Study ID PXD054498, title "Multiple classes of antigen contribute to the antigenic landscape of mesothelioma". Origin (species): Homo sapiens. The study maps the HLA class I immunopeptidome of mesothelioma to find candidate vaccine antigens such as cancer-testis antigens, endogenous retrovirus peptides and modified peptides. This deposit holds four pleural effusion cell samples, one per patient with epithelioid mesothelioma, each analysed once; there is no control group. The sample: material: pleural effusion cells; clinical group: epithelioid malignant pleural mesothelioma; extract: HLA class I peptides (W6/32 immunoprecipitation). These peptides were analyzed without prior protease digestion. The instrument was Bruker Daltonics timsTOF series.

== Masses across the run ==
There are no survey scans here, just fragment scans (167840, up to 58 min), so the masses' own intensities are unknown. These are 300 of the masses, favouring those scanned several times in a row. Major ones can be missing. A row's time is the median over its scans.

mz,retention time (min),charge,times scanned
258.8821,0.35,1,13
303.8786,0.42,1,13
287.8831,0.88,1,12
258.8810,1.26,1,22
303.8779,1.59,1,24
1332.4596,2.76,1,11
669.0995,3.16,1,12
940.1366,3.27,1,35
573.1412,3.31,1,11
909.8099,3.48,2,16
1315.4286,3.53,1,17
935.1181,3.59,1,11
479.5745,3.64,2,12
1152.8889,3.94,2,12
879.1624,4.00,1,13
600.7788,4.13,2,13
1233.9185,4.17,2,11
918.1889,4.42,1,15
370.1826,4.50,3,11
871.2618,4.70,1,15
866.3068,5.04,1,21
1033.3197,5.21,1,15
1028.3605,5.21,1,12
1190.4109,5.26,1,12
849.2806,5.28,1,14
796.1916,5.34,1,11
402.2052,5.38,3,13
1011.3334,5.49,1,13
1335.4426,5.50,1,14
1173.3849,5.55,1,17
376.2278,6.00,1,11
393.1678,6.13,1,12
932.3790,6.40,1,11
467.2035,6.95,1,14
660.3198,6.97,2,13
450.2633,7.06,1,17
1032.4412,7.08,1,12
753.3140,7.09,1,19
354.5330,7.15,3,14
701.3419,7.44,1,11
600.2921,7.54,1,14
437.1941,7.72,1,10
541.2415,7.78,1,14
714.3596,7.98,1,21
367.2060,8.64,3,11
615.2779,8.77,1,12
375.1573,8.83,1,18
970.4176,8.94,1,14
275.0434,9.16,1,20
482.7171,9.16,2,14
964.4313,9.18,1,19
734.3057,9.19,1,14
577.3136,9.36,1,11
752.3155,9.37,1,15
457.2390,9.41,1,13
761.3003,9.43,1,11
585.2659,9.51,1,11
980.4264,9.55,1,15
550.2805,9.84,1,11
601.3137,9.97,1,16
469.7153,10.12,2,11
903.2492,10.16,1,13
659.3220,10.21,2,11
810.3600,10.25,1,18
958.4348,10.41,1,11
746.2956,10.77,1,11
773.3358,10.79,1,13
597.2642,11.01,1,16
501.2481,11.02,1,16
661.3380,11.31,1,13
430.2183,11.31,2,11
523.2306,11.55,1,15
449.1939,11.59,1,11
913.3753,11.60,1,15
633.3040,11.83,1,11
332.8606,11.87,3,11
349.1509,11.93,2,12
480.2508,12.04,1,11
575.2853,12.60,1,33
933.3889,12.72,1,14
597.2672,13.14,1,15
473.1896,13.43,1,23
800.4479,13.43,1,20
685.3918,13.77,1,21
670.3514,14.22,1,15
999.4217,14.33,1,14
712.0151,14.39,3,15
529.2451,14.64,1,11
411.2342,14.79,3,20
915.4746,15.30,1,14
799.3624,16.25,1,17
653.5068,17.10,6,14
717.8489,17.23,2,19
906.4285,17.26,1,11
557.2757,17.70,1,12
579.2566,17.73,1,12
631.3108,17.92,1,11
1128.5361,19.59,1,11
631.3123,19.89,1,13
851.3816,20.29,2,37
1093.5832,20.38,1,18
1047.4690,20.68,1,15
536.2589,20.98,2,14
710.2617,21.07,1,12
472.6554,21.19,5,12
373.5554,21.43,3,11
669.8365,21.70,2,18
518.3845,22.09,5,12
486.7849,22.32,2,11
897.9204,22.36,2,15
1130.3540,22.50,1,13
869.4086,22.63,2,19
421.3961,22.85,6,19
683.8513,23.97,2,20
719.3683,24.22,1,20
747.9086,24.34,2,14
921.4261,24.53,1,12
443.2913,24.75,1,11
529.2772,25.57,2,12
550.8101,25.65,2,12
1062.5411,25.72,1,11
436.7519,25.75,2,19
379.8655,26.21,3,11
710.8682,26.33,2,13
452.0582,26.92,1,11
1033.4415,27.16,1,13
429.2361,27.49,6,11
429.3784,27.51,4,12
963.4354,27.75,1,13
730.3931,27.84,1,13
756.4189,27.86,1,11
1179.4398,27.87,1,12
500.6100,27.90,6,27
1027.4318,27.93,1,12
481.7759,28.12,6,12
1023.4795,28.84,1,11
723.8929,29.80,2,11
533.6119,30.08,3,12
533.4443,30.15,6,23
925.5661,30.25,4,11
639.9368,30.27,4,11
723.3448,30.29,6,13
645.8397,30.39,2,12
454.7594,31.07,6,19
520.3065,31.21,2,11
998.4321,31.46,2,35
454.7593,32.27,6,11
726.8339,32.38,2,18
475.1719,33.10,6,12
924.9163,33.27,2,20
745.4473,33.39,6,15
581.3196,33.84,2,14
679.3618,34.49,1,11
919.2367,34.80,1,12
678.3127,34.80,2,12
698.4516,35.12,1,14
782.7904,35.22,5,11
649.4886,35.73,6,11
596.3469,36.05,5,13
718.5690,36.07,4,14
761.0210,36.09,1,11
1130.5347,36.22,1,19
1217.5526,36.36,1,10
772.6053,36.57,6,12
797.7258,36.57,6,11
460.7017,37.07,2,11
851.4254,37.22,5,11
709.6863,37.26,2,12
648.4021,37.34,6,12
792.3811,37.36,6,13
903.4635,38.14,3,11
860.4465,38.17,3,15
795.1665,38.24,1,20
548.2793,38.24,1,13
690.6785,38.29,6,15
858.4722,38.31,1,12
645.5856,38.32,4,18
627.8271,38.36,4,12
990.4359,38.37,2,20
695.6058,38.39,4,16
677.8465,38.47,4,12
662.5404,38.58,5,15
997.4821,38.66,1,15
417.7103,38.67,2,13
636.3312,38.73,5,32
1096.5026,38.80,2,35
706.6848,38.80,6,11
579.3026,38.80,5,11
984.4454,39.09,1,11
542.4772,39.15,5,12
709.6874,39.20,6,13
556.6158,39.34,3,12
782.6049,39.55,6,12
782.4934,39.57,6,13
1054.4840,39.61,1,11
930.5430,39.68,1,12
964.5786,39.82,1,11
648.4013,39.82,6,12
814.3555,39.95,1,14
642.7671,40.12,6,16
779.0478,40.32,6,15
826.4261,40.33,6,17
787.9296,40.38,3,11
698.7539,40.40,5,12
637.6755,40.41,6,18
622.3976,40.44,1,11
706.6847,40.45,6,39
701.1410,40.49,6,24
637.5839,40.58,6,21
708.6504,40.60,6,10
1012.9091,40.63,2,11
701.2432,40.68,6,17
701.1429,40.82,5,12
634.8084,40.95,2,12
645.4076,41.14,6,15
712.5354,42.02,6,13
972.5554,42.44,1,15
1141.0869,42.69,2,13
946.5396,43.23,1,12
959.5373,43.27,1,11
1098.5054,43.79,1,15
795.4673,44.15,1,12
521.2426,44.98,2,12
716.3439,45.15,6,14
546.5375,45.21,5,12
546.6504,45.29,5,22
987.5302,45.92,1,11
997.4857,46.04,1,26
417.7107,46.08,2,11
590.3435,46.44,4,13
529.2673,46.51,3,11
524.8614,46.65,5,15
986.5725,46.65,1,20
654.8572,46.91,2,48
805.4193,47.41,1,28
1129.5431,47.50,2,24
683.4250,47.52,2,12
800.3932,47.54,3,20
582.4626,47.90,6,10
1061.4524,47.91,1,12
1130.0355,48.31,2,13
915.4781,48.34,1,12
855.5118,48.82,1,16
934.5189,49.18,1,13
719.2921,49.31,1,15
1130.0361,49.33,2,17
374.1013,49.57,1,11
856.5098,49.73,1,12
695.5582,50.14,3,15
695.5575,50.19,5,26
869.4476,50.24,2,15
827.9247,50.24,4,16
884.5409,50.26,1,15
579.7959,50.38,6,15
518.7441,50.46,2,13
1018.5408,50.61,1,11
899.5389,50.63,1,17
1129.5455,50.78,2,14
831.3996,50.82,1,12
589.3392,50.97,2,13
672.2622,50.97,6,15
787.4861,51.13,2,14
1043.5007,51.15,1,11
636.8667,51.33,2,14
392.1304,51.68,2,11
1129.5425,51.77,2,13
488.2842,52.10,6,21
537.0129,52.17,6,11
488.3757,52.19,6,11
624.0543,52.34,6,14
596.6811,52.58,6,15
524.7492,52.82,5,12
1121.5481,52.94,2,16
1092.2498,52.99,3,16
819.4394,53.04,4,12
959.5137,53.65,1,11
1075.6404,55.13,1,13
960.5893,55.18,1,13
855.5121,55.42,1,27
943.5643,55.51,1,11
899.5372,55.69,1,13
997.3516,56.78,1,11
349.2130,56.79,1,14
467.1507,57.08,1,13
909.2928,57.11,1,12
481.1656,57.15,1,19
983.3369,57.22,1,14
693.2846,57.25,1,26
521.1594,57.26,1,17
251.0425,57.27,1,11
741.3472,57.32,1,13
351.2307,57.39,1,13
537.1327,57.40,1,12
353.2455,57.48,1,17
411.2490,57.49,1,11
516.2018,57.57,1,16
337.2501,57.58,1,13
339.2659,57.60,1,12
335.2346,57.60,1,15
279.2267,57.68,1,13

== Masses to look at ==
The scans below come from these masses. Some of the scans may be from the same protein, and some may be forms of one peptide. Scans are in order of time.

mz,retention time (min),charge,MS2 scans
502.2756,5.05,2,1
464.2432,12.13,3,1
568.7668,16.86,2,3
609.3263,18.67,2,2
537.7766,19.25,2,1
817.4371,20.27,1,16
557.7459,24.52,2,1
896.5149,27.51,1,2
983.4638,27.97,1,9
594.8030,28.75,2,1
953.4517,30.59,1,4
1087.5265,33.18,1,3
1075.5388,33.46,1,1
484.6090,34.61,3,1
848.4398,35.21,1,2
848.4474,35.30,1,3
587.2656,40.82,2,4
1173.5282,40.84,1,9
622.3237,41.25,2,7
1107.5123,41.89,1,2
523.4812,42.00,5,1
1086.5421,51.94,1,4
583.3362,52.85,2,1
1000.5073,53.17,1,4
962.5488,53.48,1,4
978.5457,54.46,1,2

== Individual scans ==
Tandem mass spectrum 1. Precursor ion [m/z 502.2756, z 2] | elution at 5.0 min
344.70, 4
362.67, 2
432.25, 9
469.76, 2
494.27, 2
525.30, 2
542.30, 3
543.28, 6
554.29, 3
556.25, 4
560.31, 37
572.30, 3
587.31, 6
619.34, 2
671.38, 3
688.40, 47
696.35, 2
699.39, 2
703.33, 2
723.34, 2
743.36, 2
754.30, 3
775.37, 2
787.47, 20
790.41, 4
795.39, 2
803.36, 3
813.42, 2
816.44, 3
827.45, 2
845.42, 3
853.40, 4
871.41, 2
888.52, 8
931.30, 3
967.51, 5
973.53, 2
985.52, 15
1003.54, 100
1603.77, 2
Assigned peaks: y(6) 2+ at 344.70; y(4) at 432.25; y(5)-H2O at 542.30; y(5)-NH3 at 543.28; b(5)-H2O at 554.29; y(5) at 560.31; b(5) at 572.30; y(6)-NH3 at 671.38; y(6) at 688.40; y(7) at 787.47; y(8) at 888.52; prec at 1003.54
Call: DTVKQGISR, probability 99%

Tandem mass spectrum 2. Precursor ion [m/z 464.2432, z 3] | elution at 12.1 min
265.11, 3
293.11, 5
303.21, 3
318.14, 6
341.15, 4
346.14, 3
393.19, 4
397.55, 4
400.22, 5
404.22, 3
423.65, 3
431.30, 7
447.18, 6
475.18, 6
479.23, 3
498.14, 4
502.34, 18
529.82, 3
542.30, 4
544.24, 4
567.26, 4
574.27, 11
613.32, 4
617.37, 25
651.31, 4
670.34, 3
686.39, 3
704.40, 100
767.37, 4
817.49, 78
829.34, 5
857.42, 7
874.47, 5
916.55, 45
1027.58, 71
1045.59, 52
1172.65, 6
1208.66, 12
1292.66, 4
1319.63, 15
Assigned peaks: internal-YE-CO at 265.11; internal-YE at 293.11; y(2) at 303.21; a(3) at 318.14; b(3) at 346.14; y(3) at 431.30; a(4) at 447.18; b(4) at 475.18; y(4) at 502.34; y(5) at 617.37; y(6)-H2O at 686.39; y(6) at 704.40; y(7) at 817.49; y(8) at 916.55; y(9)-H2O at 1027.58; y(9) at 1045.59; y(10) at 1208.66
Call: [Gln->pyro-Glu]-QAYEVLSDAKKR, probability 99%

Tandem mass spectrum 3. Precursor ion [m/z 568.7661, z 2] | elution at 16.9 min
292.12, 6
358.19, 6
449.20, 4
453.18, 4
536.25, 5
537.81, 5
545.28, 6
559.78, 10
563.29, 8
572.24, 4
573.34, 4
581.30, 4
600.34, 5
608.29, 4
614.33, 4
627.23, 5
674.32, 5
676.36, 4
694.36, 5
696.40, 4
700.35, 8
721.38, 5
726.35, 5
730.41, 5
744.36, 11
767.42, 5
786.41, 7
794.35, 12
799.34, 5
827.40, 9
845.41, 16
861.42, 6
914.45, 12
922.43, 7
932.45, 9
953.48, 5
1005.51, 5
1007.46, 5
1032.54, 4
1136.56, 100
Assigned peaks: y(2) at 292.12; b(5)-H2O at 563.29; b(5) at 581.30; b(6)-H2O at 726.35; b(6) at 744.36; y(6) at 794.35; b(7)-H2O at 827.40; b(7) at 845.41; y(7) at 922.43; b(8) at 932.45
Call: DVKHTYTSW, probability 98%

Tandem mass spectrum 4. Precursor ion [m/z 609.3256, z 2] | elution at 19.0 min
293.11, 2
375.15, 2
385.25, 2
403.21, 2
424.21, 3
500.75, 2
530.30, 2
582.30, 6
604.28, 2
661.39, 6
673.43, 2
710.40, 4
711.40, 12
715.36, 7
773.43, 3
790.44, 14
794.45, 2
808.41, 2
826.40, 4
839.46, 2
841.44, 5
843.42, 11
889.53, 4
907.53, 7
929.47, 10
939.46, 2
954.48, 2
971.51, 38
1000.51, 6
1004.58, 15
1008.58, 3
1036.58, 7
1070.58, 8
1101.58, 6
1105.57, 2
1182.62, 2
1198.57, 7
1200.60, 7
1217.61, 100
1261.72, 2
Assigned peaks: y(2)-H2O at 293.11; internal-KQK at 385.25; y(3) at 424.21; y(5) at 715.36; b(6) at 794.45; y(6)-NH3 at 826.40; y(6) at 843.42; b(7)-H2O at 889.53; b(7) at 907.53; y(7)-NH3 at 954.48; y(7) at 971.51; a(8) at 1008.58; b(8) at 1036.58; y(8) at 1070.58
Call: FVKQKYLEY, probability 99%
Probably mixed in: DTASMKYIMR, charge 2, m/z 608.29; its peaks: b(4) at 375.15; y(4) at 582.30; y(5) at 710.40; y(6) at 841.44

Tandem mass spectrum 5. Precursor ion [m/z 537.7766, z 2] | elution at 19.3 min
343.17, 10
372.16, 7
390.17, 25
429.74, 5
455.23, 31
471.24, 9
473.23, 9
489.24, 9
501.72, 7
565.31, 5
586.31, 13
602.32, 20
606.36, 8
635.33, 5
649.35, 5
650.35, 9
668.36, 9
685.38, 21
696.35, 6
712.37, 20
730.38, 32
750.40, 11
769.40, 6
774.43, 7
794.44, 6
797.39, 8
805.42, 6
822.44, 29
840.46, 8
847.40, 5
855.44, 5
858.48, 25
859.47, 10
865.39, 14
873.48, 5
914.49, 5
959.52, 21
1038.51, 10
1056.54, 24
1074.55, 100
Assigned peaks: y(3)-H2O at 372.16; y(3) at 390.17; y(7) 2+ at 429.74; b(8) 2+ at 455.23; y(4)-H2O at 471.24; b(4) at 473.23; y(4) at 489.24; b(5) at 586.31; y(5) at 602.32; b(6)-NH3 at 668.36; b(6) at 685.38; y(6)-H2O at 712.37; y(6) at 730.38; a(7) at 794.44; b(7)-NH3 at 805.42; b(7) at 822.44; y(7)-H2O at 840.46; y(7) at 858.48; y(7) isotope at 859.47; y(8) at 959.52; prec at 1074.55
Call: DTKQLVHSF, probability 99%

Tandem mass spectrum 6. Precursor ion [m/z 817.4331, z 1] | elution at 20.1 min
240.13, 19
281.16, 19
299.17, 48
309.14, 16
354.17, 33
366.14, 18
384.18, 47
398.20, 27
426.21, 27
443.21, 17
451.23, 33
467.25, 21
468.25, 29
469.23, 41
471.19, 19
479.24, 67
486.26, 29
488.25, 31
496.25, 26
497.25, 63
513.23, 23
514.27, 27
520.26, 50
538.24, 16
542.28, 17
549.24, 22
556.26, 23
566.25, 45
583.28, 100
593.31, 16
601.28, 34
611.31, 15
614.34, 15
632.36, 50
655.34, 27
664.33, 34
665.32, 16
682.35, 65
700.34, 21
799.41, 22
Assigned peaks: b(3) at 299.17; b(5) at 443.21; b(6)-H2O at 496.25; b(7)-H2O at 583.28; b(7) at 601.28; y(7)-H2O at 614.34; y(7) at 632.36; b(8)-H2O at 682.35; b(8) at 700.34; prec-H2O at 799.41
Call: NAIGSASVV, probability 90% / NALSSQVV, probability 5%
More than one sequence is compatible with the scan.

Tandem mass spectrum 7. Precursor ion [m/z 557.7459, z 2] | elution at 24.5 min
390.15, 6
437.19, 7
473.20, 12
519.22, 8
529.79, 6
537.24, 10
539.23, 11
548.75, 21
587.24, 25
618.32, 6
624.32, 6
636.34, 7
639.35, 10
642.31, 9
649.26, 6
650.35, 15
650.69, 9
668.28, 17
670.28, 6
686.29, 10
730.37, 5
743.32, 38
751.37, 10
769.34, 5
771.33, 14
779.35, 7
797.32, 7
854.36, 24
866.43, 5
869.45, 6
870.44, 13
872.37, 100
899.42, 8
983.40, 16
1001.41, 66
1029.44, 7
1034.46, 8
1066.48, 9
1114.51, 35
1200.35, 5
Assigned peaks: y(3) at 473.20; prec-H2O 2+ at 548.75; y(4) at 587.24; b(6) at 642.31; y(5) at 686.29; y(6) at 743.32; a(7) at 751.37; b(7) at 779.35; y(7)-H2O at 854.36; y(7) at 872.37; y(8)-H2O at 983.40; y(8) at 1001.41
Call: IEEGVNHMW, probability 99%

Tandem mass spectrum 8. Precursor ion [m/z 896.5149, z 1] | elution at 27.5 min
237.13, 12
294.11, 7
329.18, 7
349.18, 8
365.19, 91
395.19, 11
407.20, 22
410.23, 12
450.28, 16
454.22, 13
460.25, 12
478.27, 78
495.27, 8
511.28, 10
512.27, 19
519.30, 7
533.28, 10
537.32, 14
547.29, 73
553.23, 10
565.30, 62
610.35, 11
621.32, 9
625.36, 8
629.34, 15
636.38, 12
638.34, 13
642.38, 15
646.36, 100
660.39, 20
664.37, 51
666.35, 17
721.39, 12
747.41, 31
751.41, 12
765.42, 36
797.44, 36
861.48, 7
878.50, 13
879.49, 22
Assigned peaks: b(2) at 237.13; internal-QLS at 329.18; b(3) at 365.19; a(4) at 450.28; b(4) at 478.27; a(5) at 537.32; b(5)-H2O at 547.29; b(5) at 565.30; a(6) at 636.38; y(6)-H2O at 642.38; b(6)-H2O at 646.36; y(6) at 660.39; b(6) at 664.37; b(7)-H2O at 747.41; b(7) at 765.42; y(7) at 797.44; prec-H2O at 878.50; prec-NH3 at 879.49
Call: VHQLSVTL, probability 99%

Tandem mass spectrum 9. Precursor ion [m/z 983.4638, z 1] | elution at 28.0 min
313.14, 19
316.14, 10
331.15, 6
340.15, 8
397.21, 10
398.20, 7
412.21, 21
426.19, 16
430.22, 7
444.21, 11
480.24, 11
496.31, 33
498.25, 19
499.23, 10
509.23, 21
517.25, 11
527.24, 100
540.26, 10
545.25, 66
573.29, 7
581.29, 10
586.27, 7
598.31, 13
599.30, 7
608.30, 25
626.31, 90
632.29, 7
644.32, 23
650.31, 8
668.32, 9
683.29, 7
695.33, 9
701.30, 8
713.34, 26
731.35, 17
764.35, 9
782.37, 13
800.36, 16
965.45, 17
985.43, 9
Assigned peaks: internal-TQT-H2O at 313.14; b(3) at 316.14; internal-TQT at 331.15; y(3) at 340.15; b(4)-H2O at 426.19; internal-VTQT at 430.22; b(4) at 444.21; a(5) at 517.25; b(5)-H2O at 527.24; y(5) at 540.26; b(5) at 545.25; b(6)-H2O at 626.31; b(6) at 644.32; y(6)-H2O at 650.31; y(6) at 668.32; b(7)-H2O at 713.34; b(7) at 731.35; b(8)-H2O at 800.36; prec-H2O at 965.45
Call: DVTQTVSSF, probability 99%

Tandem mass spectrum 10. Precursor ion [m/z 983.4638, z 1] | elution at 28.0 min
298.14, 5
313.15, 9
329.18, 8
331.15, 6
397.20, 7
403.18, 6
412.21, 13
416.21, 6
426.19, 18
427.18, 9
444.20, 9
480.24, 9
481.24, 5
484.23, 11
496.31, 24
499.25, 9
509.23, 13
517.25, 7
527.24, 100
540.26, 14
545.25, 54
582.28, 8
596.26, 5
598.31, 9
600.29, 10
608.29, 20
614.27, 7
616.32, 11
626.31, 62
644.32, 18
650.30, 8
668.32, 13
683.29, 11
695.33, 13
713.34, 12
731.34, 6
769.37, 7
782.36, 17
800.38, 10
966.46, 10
The same precursor as scan 9 and at about the same time. The peaks in common include that scan's b(4), b(5), b(6), b(7), y(5) and y(6).
Assigned peaks: internal-TQT-H2O at 313.15; internal-TQT at 331.15; a(4) at 416.21; b(4)-H2O at 426.19; b(4)-NH3 at 427.18; b(4) at 444.20; a(5) at 517.25; b(5)-H2O at 527.24; y(5) at 540.26; b(5) at 545.25; a(6) at 616.32; b(6)-H2O at 626.31; b(6) at 644.32; y(6)-H2O at 650.30; y(6) at 668.32; b(7)-H2O at 713.34; b(7) at 731.34; y(7) at 769.37; b(8)-H2O at 800.38
Call: DVTQTVSSF, probability 99%

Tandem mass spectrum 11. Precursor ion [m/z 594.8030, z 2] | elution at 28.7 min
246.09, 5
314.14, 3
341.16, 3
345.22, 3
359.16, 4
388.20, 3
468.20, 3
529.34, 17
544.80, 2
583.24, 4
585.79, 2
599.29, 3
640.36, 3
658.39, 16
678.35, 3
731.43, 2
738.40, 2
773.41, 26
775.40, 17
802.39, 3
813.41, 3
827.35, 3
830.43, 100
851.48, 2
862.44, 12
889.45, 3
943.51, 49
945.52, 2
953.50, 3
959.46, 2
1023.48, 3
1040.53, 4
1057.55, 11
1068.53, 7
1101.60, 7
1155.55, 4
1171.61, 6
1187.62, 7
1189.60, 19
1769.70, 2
Assigned peaks: b(2) at 246.09; b(3)-H2O at 341.16; y(3) at 345.22; b(3) at 359.16; y(5) at 529.34; prec-H2O 2+ at 585.79; y(6)-H2O at 640.36; y(6) at 658.39; y(7) at 773.41; y(8)-NH3 at 813.41; b(8)-NH3 at 827.35; y(8) at 830.43; y(9) at 943.51; y(10)-NH3 at 1040.53; y(10) at 1057.55
Call: MNIGDEALIGR, probability 99%

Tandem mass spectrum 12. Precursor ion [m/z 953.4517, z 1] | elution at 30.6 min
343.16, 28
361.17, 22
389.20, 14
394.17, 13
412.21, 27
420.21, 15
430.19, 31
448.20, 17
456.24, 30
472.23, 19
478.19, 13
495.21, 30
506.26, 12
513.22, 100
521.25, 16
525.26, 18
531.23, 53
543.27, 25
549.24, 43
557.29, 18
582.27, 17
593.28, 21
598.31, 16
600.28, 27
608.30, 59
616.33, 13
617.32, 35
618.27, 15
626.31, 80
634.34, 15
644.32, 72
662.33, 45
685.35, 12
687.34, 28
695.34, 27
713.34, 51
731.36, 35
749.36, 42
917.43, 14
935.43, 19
Assigned peaks: b(4)-H2O at 343.16; b(4) at 361.17; internal-STLS at 389.20; a(5) at 420.21; b(5)-H2O at 430.19; b(5) at 448.20; y(4) at 506.26; a(6) at 521.25; b(6)-H2O at 531.23; b(6) at 549.24; y(5) at 593.28; a(7) at 634.34; b(7)-H2O at 644.32; b(7) at 662.33; b(8)-H2O at 731.36; b(8) at 749.36; prec-H2O at 935.43
Call: STATSTLSW, probability 99%

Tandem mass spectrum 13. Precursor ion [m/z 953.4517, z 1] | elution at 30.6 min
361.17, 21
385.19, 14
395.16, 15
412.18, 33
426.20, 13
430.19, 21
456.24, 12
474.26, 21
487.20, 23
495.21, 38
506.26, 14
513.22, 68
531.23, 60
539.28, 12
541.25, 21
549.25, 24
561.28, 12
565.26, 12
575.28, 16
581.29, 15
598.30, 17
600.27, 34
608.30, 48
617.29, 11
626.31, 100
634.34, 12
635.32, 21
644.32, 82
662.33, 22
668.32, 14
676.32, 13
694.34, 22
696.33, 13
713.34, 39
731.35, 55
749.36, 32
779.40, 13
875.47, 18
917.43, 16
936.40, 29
Same precursor as scan 12 and at about the same time. Recurring here: scan 12's b(4), b(6), b(7), b(8) and y(4).
Assigned peaks: b(4) at 361.17; b(5)-H2O at 430.19; y(4) at 506.26; b(6)-H2O at 531.23; b(6) at 549.25; y(5)-H2O at 575.28; a(7) at 634.34; b(7)-H2O at 644.32; b(7) at 662.33; y(6)-H2O at 676.32; y(6) at 694.34; b(8)-H2O at 731.35; b(8) at 749.36
Call: STATSTLSW, probability 99%

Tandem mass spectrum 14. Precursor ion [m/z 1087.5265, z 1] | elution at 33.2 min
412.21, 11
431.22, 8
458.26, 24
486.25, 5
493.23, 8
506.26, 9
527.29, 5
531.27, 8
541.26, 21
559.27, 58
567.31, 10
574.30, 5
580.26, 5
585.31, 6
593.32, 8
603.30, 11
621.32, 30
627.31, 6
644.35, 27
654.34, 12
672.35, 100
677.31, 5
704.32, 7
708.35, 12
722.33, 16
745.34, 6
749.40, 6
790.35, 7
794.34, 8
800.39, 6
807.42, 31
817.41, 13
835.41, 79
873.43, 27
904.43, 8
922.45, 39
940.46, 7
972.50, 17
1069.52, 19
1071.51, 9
Assigned peaks: b(4)-H2O at 412.21; internal-KSEI at 458.26; internal-SEIY at 493.23; a(5) at 531.27; b(5)-H2O at 541.26; b(5) at 559.27; a(6) at 644.35; b(6)-H2O at 654.34; b(6) at 672.35; a(7) at 807.42; b(7)-H2O at 817.41; b(7) at 835.41; y(7) at 873.43; b(8)-H2O at 904.43; b(8) at 922.45; y(8) at 972.50; prec-H2O at 1069.52
Call: DVKSEIYSF, probability 99%

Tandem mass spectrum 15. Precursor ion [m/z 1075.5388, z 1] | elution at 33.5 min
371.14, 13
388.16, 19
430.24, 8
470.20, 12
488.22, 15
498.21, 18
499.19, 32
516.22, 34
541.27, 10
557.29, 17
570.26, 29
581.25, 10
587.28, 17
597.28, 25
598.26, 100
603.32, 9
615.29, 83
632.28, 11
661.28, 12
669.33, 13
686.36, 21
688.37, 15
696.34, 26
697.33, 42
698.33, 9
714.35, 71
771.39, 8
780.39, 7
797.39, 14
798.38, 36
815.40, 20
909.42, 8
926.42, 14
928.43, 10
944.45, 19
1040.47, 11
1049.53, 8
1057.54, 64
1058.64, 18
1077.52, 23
Assigned peaks: b(3) at 388.16; a(4) at 488.22; b(4)-H2O at 498.21; b(4)-NH3 at 499.19; b(4) at 516.22; a(5) at 587.28; b(5)-H2O at 597.28; b(5)-NH3 at 598.26; b(5) at 615.29; a(6) at 686.36; y(6) at 688.37; b(6)-H2O at 696.34; b(6)-NH3 at 697.33; b(6)-NH3 isotope at 698.33; b(6) at 714.35; b(7)-H2O at 797.39; b(7)-NH3 at 798.38; b(7) at 815.40; b(8)-H2O at 926.42; b(8) at 944.45; prec-H2O at 1057.54
Call: QQMQVVTEL, probability 99%

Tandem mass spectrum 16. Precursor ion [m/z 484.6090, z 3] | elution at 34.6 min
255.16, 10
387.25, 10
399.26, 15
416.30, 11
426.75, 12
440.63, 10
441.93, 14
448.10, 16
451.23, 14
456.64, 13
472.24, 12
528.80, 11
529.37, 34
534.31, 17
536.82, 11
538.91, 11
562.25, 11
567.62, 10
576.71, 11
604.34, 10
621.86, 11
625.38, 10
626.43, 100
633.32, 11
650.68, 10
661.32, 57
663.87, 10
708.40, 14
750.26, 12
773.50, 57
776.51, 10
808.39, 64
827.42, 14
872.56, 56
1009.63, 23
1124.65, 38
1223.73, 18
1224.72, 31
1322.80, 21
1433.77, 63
Assigned peaks: y(6) 2+ at 387.25; y(3)-NH3 at 399.26; y(3) at 416.30; internal-VVDH at 451.23; y(4) at 529.37; b(5)-H2O at 562.25; y(5) at 626.43; b(6)-H2O at 661.32; y(6) at 773.50; b(7)-H2O at 808.39; y(7) at 872.56; y(8) at 1009.63; y(9) at 1124.65; y(10) at 1223.73; y(11) at 1322.80
Call: EVVDHVFPLLKR, probability 90%

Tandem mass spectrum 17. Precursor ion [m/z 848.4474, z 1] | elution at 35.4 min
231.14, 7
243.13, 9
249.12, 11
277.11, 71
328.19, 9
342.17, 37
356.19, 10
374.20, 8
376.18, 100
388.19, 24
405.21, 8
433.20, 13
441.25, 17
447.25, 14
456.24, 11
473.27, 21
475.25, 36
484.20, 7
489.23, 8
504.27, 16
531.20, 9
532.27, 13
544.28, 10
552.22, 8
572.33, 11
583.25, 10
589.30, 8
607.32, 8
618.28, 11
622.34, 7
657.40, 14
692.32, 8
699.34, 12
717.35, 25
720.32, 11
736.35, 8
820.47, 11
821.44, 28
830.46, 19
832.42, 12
Assigned peaks: a(2) at 249.12; b(2) at 277.11; internal-VGGQ at 342.17; y(4)-H2O at 356.19; y(4) at 374.20; b(3) at 376.18; a(4) at 447.25; y(5)-NH3 at 456.24; y(5) at 473.27; b(4) at 475.25; a(5) at 504.27; b(5) at 532.27; y(6) at 572.33; b(6) at 589.30; b(7)-H2O at 699.34; b(7) at 717.35
Call: FEVVGGQL, probability 99%

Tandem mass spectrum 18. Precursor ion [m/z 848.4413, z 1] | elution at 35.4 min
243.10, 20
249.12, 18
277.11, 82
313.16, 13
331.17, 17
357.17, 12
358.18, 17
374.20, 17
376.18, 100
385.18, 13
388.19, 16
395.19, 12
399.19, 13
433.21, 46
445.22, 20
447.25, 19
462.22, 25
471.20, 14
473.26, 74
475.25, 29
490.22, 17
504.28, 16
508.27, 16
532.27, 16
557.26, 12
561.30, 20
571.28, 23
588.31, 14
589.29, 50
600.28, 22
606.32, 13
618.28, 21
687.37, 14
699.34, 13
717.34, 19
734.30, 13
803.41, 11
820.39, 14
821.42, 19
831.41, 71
Same precursor as scan 17 and at about the same time. Recurring here: that scan's b(2), b(3), b(4), b(5), b(6), b(7), y(4) and y(5).
Assigned peaks: internal-GGQ at 243.10; a(2) at 249.12; b(2) at 277.11; y(4)-NH3 at 357.17; y(4) at 374.20; b(3) at 376.18; a(4) at 447.25; y(5) at 473.26; b(4) at 475.25; a(5) at 504.28; b(5) at 532.27; a(6) at 561.30; b(6)-H2O at 571.28; b(6) at 589.29; b(7)-H2O at 699.34; b(7) at 717.34; prec-NH3 at 831.41
Call: FEVVGGQL, probability 90% / EFVNQVL, probability 10%
More than one sequence is compatible with the scan.

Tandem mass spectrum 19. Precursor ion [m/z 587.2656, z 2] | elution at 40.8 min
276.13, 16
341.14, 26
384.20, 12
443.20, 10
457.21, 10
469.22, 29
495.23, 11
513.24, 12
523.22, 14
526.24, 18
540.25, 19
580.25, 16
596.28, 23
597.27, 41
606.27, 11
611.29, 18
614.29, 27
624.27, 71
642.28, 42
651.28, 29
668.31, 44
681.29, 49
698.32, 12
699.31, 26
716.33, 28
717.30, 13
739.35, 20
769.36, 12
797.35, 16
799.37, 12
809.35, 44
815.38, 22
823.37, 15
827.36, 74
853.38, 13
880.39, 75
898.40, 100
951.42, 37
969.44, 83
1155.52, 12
Assigned peaks: b(4)-H2O at 341.14; internal-WGQA at 443.20; y(4)-H2O at 457.21; internal-PWGQ at 469.22; internal-PWGQA at 540.25; internal-PWGQAA at 611.29; a(6) at 614.29; b(6)-H2O at 624.27; b(6) at 642.28; b(7)-H2O at 681.29; b(7) at 699.31; a(8) at 799.37; b(8)-H2O at 809.35; y(7) at 815.38; b(8) at 827.36; b(9)-H2O at 880.39; b(9) at 898.40; b(10)-H2O at 951.42; b(10) at 969.44
Call: ETAGPWGQAAW, probability 99%

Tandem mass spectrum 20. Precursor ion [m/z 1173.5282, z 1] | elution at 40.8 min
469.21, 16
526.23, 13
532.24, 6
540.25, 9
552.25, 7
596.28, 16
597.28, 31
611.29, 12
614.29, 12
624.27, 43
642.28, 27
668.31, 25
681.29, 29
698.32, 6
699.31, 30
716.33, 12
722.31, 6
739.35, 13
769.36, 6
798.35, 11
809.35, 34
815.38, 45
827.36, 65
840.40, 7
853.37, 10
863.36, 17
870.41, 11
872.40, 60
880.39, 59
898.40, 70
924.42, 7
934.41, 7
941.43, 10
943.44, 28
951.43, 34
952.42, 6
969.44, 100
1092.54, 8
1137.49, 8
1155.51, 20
Same neutral mass as scan 19, at another charge and at about the same time. Recurring here: scan 19's b(6), b(7), b(8), b(9), b(10) and y(7).
Assigned peaks: internal-PWGQ at 469.21; y(5) at 532.24; internal-PWGQA at 540.25; internal-PWGQAA at 611.29; a(6) at 614.29; b(6)-H2O at 624.27; b(6) at 642.28; b(7)-H2O at 681.29; b(7) at 699.31; y(7)-NH3 at 798.35; b(8)-H2O at 809.35; y(7) at 815.38; b(8) at 827.36; a(9) at 870.41; y(8) at 872.40; b(9)-H2O at 880.39; b(9) at 898.40; a(10) at 941.43; y(9) at 943.44; b(10)-H2O at 951.43; b(10)-H2O isotope at 952.42; b(10) at 969.44; prec-H2O at 1155.51
Call: ETAGPWGQAAW, probability 99%

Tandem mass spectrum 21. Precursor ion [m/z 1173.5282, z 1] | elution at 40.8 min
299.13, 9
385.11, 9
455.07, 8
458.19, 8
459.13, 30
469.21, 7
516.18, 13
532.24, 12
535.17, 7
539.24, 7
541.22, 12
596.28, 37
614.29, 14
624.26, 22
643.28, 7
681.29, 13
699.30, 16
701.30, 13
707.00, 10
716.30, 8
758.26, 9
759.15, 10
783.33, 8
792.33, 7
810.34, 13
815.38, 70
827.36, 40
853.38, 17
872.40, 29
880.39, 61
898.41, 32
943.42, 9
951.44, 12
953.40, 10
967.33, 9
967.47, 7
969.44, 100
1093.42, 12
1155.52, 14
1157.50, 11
Same precursor as scan 20 and at about the same time. The peaks in common include scan 20's b(7), b(8), b(9), b(10), y(5), y(7), y(8) and y(9).
Assigned peaks: internal-PWGQ at 469.21; y(5) at 532.24; b(6)-H2O at 624.26; b(7)-H2O at 681.29; b(7) at 699.30; y(6)-NH3 at 701.30; b(8)-NH3 at 810.34; y(7) at 815.38; b(8) at 827.36; y(8) at 872.40; b(9)-H2O at 880.39; b(9) at 898.41; y(9) at 943.42; b(10)-H2O at 951.44; b(10) at 969.44; prec-H2O at 1155.52
Call: ETAGPWGQAAW, probability 99%

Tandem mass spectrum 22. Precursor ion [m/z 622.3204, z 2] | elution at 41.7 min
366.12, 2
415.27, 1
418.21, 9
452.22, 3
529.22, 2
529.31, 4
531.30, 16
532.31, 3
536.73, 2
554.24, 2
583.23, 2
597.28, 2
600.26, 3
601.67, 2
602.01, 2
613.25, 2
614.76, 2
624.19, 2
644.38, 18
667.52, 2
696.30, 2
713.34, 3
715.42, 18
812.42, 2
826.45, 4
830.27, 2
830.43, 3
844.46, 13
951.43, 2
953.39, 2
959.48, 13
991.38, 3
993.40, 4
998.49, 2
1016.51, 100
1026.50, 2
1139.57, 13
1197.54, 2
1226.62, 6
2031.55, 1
Assigned peaks: y(3) at 418.21; b(5) at 529.22; y(4) at 531.30; y(4) isotope at 532.31; b(6)-NH3 at 583.23; b(6) at 600.26; y(5) at 644.38; b(7)-NH3 at 696.30; b(7) at 713.34; y(6) at 715.42; y(7) at 844.46; y(8) at 959.48; y(9)-H2O at 998.49; y(9) at 1016.51
Call: NIGDEALIGRW, probability 99%

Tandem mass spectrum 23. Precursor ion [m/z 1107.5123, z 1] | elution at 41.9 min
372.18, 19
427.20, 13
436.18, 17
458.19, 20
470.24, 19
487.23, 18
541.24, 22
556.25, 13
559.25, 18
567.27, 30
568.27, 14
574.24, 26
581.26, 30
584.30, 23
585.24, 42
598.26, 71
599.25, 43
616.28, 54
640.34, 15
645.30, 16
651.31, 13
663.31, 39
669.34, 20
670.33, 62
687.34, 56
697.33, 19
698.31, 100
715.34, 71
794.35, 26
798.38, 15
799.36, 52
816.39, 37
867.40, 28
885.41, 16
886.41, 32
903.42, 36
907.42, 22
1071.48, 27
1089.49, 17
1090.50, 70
Assigned peaks: b(5)-H2O at 541.24; b(5) at 559.25; b(6)-H2O at 598.26; b(6)-NH3 at 599.25; b(6) at 616.28; y(6)-H2O at 645.30; y(6) at 663.31; a(7) at 687.34; b(7)-H2O at 697.33; b(7)-NH3 at 698.31; b(7) at 715.34; y(7) at 794.35; b(8)-H2O at 798.38; b(8)-NH3 at 799.36; b(8) at 816.39; b(9)-H2O at 885.41; b(9)-NH3 at 886.41; b(9) at 903.42; y(8) at 907.42; prec-H2O at 1089.49; prec-NH3 at 1090.50
Call: EALMNGVTSW, probability 99%

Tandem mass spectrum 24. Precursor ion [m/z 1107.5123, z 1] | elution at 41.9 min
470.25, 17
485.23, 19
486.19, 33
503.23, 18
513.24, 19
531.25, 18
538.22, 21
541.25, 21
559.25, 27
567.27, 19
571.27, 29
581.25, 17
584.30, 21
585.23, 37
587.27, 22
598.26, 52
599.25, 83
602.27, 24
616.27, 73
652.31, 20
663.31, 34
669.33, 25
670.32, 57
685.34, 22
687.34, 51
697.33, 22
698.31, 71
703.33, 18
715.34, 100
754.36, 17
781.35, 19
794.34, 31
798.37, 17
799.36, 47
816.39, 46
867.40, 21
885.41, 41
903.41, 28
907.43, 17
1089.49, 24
The same precursor as scan 23 and at about the same time. Recurring here: that scan's b(5), b(6), b(7), b(8), b(9), y(6), y(7) and y(8).
Assigned peaks: y(5)-H2O at 531.25; b(5)-H2O at 541.25; b(5) at 559.25; b(6)-H2O at 598.26; b(6)-NH3 at 599.25; b(6) at 616.27; y(6) at 663.31; a(7) at 687.34; b(7)-H2O at 697.33; b(7)-NH3 at 698.31; b(7) at 715.34; y(7) at 794.34; b(8)-H2O at 798.37; b(8)-NH3 at 799.36; b(8) at 816.39; b(9)-H2O at 885.41; b(9) at 903.41; y(8) at 907.43; prec-H2O at 1089.49
Call: EALMNGVTSW, probability 99%

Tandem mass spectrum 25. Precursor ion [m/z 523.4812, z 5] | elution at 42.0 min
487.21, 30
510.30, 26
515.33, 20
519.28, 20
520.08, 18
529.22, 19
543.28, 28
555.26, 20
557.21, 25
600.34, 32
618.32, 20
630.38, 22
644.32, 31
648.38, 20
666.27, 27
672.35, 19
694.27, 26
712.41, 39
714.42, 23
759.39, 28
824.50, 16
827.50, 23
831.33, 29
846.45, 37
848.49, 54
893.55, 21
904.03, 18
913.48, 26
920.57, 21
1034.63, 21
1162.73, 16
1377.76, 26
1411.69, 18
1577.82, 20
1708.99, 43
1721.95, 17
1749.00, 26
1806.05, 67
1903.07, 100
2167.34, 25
Assigned peaks: b(3) at 487.21; prec-NH3 5+ at 520.08; y(4) at 543.28; y(5) at 644.32; y(14) at 1708.99; y(15) at 1806.05; y(16) at 1903.07
Call: WHYSHPPLLERLQALKTMKQH, probability 90%

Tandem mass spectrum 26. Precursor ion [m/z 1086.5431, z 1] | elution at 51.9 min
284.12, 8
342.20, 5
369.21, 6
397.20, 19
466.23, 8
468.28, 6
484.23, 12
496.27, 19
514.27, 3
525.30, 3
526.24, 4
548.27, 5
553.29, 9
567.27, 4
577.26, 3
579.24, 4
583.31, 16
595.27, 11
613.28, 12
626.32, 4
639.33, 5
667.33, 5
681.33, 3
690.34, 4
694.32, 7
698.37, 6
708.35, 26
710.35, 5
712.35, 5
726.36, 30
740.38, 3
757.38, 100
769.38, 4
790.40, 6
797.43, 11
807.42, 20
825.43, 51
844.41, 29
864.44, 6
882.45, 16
Assigned peaks: internal-PGE at 284.12; internal-ELV at 342.20; internal-PGEL at 397.20; b(5)-H2O at 466.23; b(5) at 484.23; internal-PGELV at 496.27; internal-PGELVG at 553.29; b(6)-H2O at 595.27; b(6) at 613.28; a(7) at 698.37; b(7)-H2O at 708.35; b(7) at 726.36; y(7) at 757.38; a(8) at 797.43; b(8)-H2O at 807.42; b(8) at 825.43; y(8) at 844.41; b(9)-H2O at 864.44; b(9) at 882.45
Call: ELSPGELVGW, probability 99%

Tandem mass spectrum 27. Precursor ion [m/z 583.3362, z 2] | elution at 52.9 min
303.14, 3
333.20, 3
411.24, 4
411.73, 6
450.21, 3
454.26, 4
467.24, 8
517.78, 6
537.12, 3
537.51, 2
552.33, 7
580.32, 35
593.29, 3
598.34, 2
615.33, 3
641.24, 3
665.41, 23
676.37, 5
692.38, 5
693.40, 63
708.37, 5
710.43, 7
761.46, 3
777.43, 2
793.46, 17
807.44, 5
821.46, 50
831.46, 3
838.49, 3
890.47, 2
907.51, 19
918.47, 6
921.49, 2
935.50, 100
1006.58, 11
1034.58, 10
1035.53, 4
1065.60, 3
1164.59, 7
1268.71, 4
Assigned peaks: b(2)-NH3 at 303.14; b(6) 2+ at 411.24; b(3)-NH3 at 450.21; b(3) at 467.24; a(4) at 552.33; b(4) at 580.32; a(5) at 665.41; b(5)-NH3 at 676.37; b(5) at 693.40; a(6) at 793.46; b(6) at 821.46; a(7) at 907.51; b(7)-NH3 at 918.47; b(7) at 935.50; a(8) at 1006.58; b(8) at 1034.58
Call: YRFLIQNVL, probability 90%

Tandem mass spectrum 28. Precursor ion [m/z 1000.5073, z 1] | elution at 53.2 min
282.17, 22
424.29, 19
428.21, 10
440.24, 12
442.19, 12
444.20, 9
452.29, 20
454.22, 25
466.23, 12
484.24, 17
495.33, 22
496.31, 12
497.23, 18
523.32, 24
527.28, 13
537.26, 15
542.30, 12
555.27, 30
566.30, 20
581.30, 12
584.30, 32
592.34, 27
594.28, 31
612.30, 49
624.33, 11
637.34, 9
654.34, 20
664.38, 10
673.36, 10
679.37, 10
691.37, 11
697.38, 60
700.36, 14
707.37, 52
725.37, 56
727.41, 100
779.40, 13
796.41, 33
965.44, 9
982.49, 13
Assigned peaks: internal-APL at 282.17; internal-PLAGL at 452.29; b(5)-H2O at 466.23; b(5) at 484.24; internal-PLAGLA at 523.32; a(6) at 527.28; b(6)-H2O at 537.26; b(6) at 555.27; a(7) at 584.30; b(7)-H2O at 594.28; b(7) at 612.30; a(8) at 697.38; b(8)-H2O at 707.37; b(8) at 725.37; y(7) at 727.41; b(9) at 796.41; prec-H2O at 982.49
Call: DSAPLAGLAW, probability 99%

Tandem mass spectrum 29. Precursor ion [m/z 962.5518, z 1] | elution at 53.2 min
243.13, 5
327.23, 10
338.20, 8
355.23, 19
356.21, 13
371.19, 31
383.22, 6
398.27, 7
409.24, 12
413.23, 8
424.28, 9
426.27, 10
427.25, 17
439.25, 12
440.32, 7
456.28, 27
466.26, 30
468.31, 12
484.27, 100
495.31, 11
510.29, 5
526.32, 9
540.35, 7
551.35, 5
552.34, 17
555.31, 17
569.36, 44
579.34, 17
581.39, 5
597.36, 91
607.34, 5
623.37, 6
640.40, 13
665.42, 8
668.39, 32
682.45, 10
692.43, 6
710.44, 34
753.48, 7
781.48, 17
Assigned peaks: b(2) at 243.13; internal-IIAG at 355.23; b(3) at 356.21; b(4)-H2O at 409.24; b(4) at 427.25; a(5) at 456.28; b(5)-H2O at 466.26; b(5) at 484.27; a(6) at 569.36; b(6)-H2O at 579.34; b(6) at 597.36; y(6) at 607.34; a(7) at 682.45; b(7)-H2O at 692.43; b(7) at 710.44; a(8) at 753.48; b(8) at 781.48
Call: EIIAGILAY, probability 99%

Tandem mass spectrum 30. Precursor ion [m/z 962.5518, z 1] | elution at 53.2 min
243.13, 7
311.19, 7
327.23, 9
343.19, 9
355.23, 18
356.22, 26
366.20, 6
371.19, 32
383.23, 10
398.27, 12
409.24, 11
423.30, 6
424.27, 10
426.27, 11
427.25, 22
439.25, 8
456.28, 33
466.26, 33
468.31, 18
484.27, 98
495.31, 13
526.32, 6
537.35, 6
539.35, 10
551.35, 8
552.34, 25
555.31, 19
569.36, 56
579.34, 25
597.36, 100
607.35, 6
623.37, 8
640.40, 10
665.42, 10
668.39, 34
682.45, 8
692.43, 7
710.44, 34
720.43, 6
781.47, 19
The same precursor as scan 29 and at about the same time. The peaks in common include scan 29's b(2), b(3), b(4), b(5), b(6), b(7), b(8) and y(6).
Assigned peaks: b(2) at 243.13; internal-IIAG at 355.23; b(3) at 356.22; y(3) at 366.20; b(4)-H2O at 409.24; b(4) at 427.25; a(5) at 456.28; b(5)-H2O at 466.26; b(5) at 484.27; a(6) at 569.36; b(6)-H2O at 579.34; b(6) at 597.36; y(6) at 607.35; a(7) at 682.45; b(7)-H2O at 692.43; b(7) at 710.44; y(7) at 720.43; b(8) at 781.47
Call: EIIAGILAY, probability 98%

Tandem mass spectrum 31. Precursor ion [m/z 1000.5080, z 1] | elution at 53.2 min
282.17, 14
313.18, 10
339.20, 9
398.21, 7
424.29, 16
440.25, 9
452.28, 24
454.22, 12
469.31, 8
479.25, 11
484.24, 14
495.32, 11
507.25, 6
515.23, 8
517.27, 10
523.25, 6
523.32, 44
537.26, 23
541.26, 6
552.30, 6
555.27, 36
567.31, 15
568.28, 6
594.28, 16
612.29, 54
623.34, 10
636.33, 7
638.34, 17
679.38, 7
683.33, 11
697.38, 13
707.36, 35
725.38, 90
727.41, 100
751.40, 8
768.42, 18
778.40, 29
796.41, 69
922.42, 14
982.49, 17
Same precursor as scan 28 and at about the same time. Recurring here: scan 28's b(6), b(7), b(8), b(9) and y(7).
Assigned peaks: internal-APL at 282.17; internal-AGLA at 313.18; internal-PLAG at 339.20; internal-PLAGL at 452.28; y(5) at 517.27; internal-PLAGLA at 523.32; b(6)-H2O at 537.26; b(6) at 555.27; b(7)-H2O at 594.28; b(7) at 612.29; a(8) at 697.38; b(8)-H2O at 707.36; b(8) at 725.38; y(7) at 727.41; a(9) at 768.42; b(9)-H2O at 778.40; b(9) at 796.41; prec-H2O at 982.49
Call: DSAPLAGLAW, probability 99%

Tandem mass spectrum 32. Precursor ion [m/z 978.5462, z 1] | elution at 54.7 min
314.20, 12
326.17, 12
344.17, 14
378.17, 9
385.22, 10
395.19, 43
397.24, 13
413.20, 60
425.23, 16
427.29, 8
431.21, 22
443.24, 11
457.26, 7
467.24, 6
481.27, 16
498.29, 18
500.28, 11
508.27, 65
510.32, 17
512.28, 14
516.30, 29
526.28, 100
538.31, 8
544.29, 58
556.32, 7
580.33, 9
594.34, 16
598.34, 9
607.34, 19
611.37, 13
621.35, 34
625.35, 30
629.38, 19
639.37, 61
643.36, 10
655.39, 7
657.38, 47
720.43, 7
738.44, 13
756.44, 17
Assigned peaks: internal-ISL at 314.20; b(3) at 344.17; b(4)-H2O at 413.20; internal-ISLL at 427.29; b(4) at 431.21; a(5) at 516.30; b(5)-H2O at 526.28; b(5) at 544.29; a(6) at 629.38; b(6)-H2O at 639.37; b(6) at 657.38; b(7)-H2O at 738.44; b(7) at 756.44
Call: ETISLLVGF, probability 85% / ITESLVLGF, probability 10%
More than one sequence is compatible with the scan.

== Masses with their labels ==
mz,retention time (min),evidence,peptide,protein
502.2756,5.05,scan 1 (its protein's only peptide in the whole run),DTVKQGISR,CKAP2 (rests on one peptide)
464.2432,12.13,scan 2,[Gln->pyro-Glu]-QAYEVLSDAKKR,DNAJA1
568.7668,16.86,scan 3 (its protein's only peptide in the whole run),DVKHTYTSW,ARHGAP32 (rests on one peptide)
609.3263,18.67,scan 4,FVKQKYLEY,MAGED4 (or a close relative)
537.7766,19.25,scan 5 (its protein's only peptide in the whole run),DTKQLVHSF,CD276 (rests on one peptide)
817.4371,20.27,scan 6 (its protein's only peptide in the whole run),NAIGSASVV,NPTN (rests on one peptide)
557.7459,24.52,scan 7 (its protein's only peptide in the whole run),IEEGVNHMW,GNPDA1 (or a close relative) (rests on one peptide)
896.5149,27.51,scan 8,VHQLSVTL,DNAJA1 (or a close relative)
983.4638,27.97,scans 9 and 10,DVTQTVSSF,CFAP97
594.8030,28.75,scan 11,MNIGDEALIGR,MAGED4
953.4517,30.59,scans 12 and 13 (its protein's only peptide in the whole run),STATSTLSW,NBEA (rests on one peptide)
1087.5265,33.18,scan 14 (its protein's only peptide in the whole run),DVKSEIYSF,MLKL (rests on one peptide)
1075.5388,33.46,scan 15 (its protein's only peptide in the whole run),QQMQVVTEL,PKNOX1 (rests on one peptide)
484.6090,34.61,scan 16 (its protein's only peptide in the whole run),EVVDHVFPLLKR,LPIN1 (rests on one peptide)
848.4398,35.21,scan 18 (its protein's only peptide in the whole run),FEVVGGQL,DEDD2 (rests on one peptide)
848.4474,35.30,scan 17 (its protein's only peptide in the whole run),FEVVGGQL,DEDD2 (rests on one peptide)
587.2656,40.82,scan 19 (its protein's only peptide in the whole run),ETAGPWGQAAW,C15orf39 (rests on one peptide)
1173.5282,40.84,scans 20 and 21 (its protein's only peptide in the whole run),ETAGPWGQAAW,C15orf39 (rests on one peptide)
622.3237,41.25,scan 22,NIGDEALIGRW,MAGED4
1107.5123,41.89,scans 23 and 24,EALMNGVTSW,TCAF1
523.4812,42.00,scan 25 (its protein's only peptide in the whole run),WHYSHPPLLERLQALKTMKQH,ZMPSTE24 (rests on one peptide)
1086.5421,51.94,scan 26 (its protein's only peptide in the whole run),ELSPGELVGW,CDK5R2 (rests on one peptide)
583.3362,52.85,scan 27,YRFLIQNVL,IARS1
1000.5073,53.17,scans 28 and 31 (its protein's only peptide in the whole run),DSAPLAGLAW,MVB12A (rests on one peptide)
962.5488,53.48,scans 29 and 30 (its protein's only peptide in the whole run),EIIAGILAY,CD151 (rests on one peptide)
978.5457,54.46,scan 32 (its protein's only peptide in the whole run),ETISLLVGF,DMWD (rests on one peptide)

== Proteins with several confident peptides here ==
- Scans 2 and 8: 2 peptides of DnaJ homolog subfamily A member 1 (DNAJA1, P31689). These scans cover residues 50-61 and 108-115 of its 397 residues. 1 of the peptides could also come from a close relative.
- Scans 4, 11 and 22: 3 peptides of Melanoma-associated antigen D4 (MAGED4, Q96JG8). These scans cover residues 553-561 and 636-647 of its 741 residues. 1 of the peptides could also come from a close relative.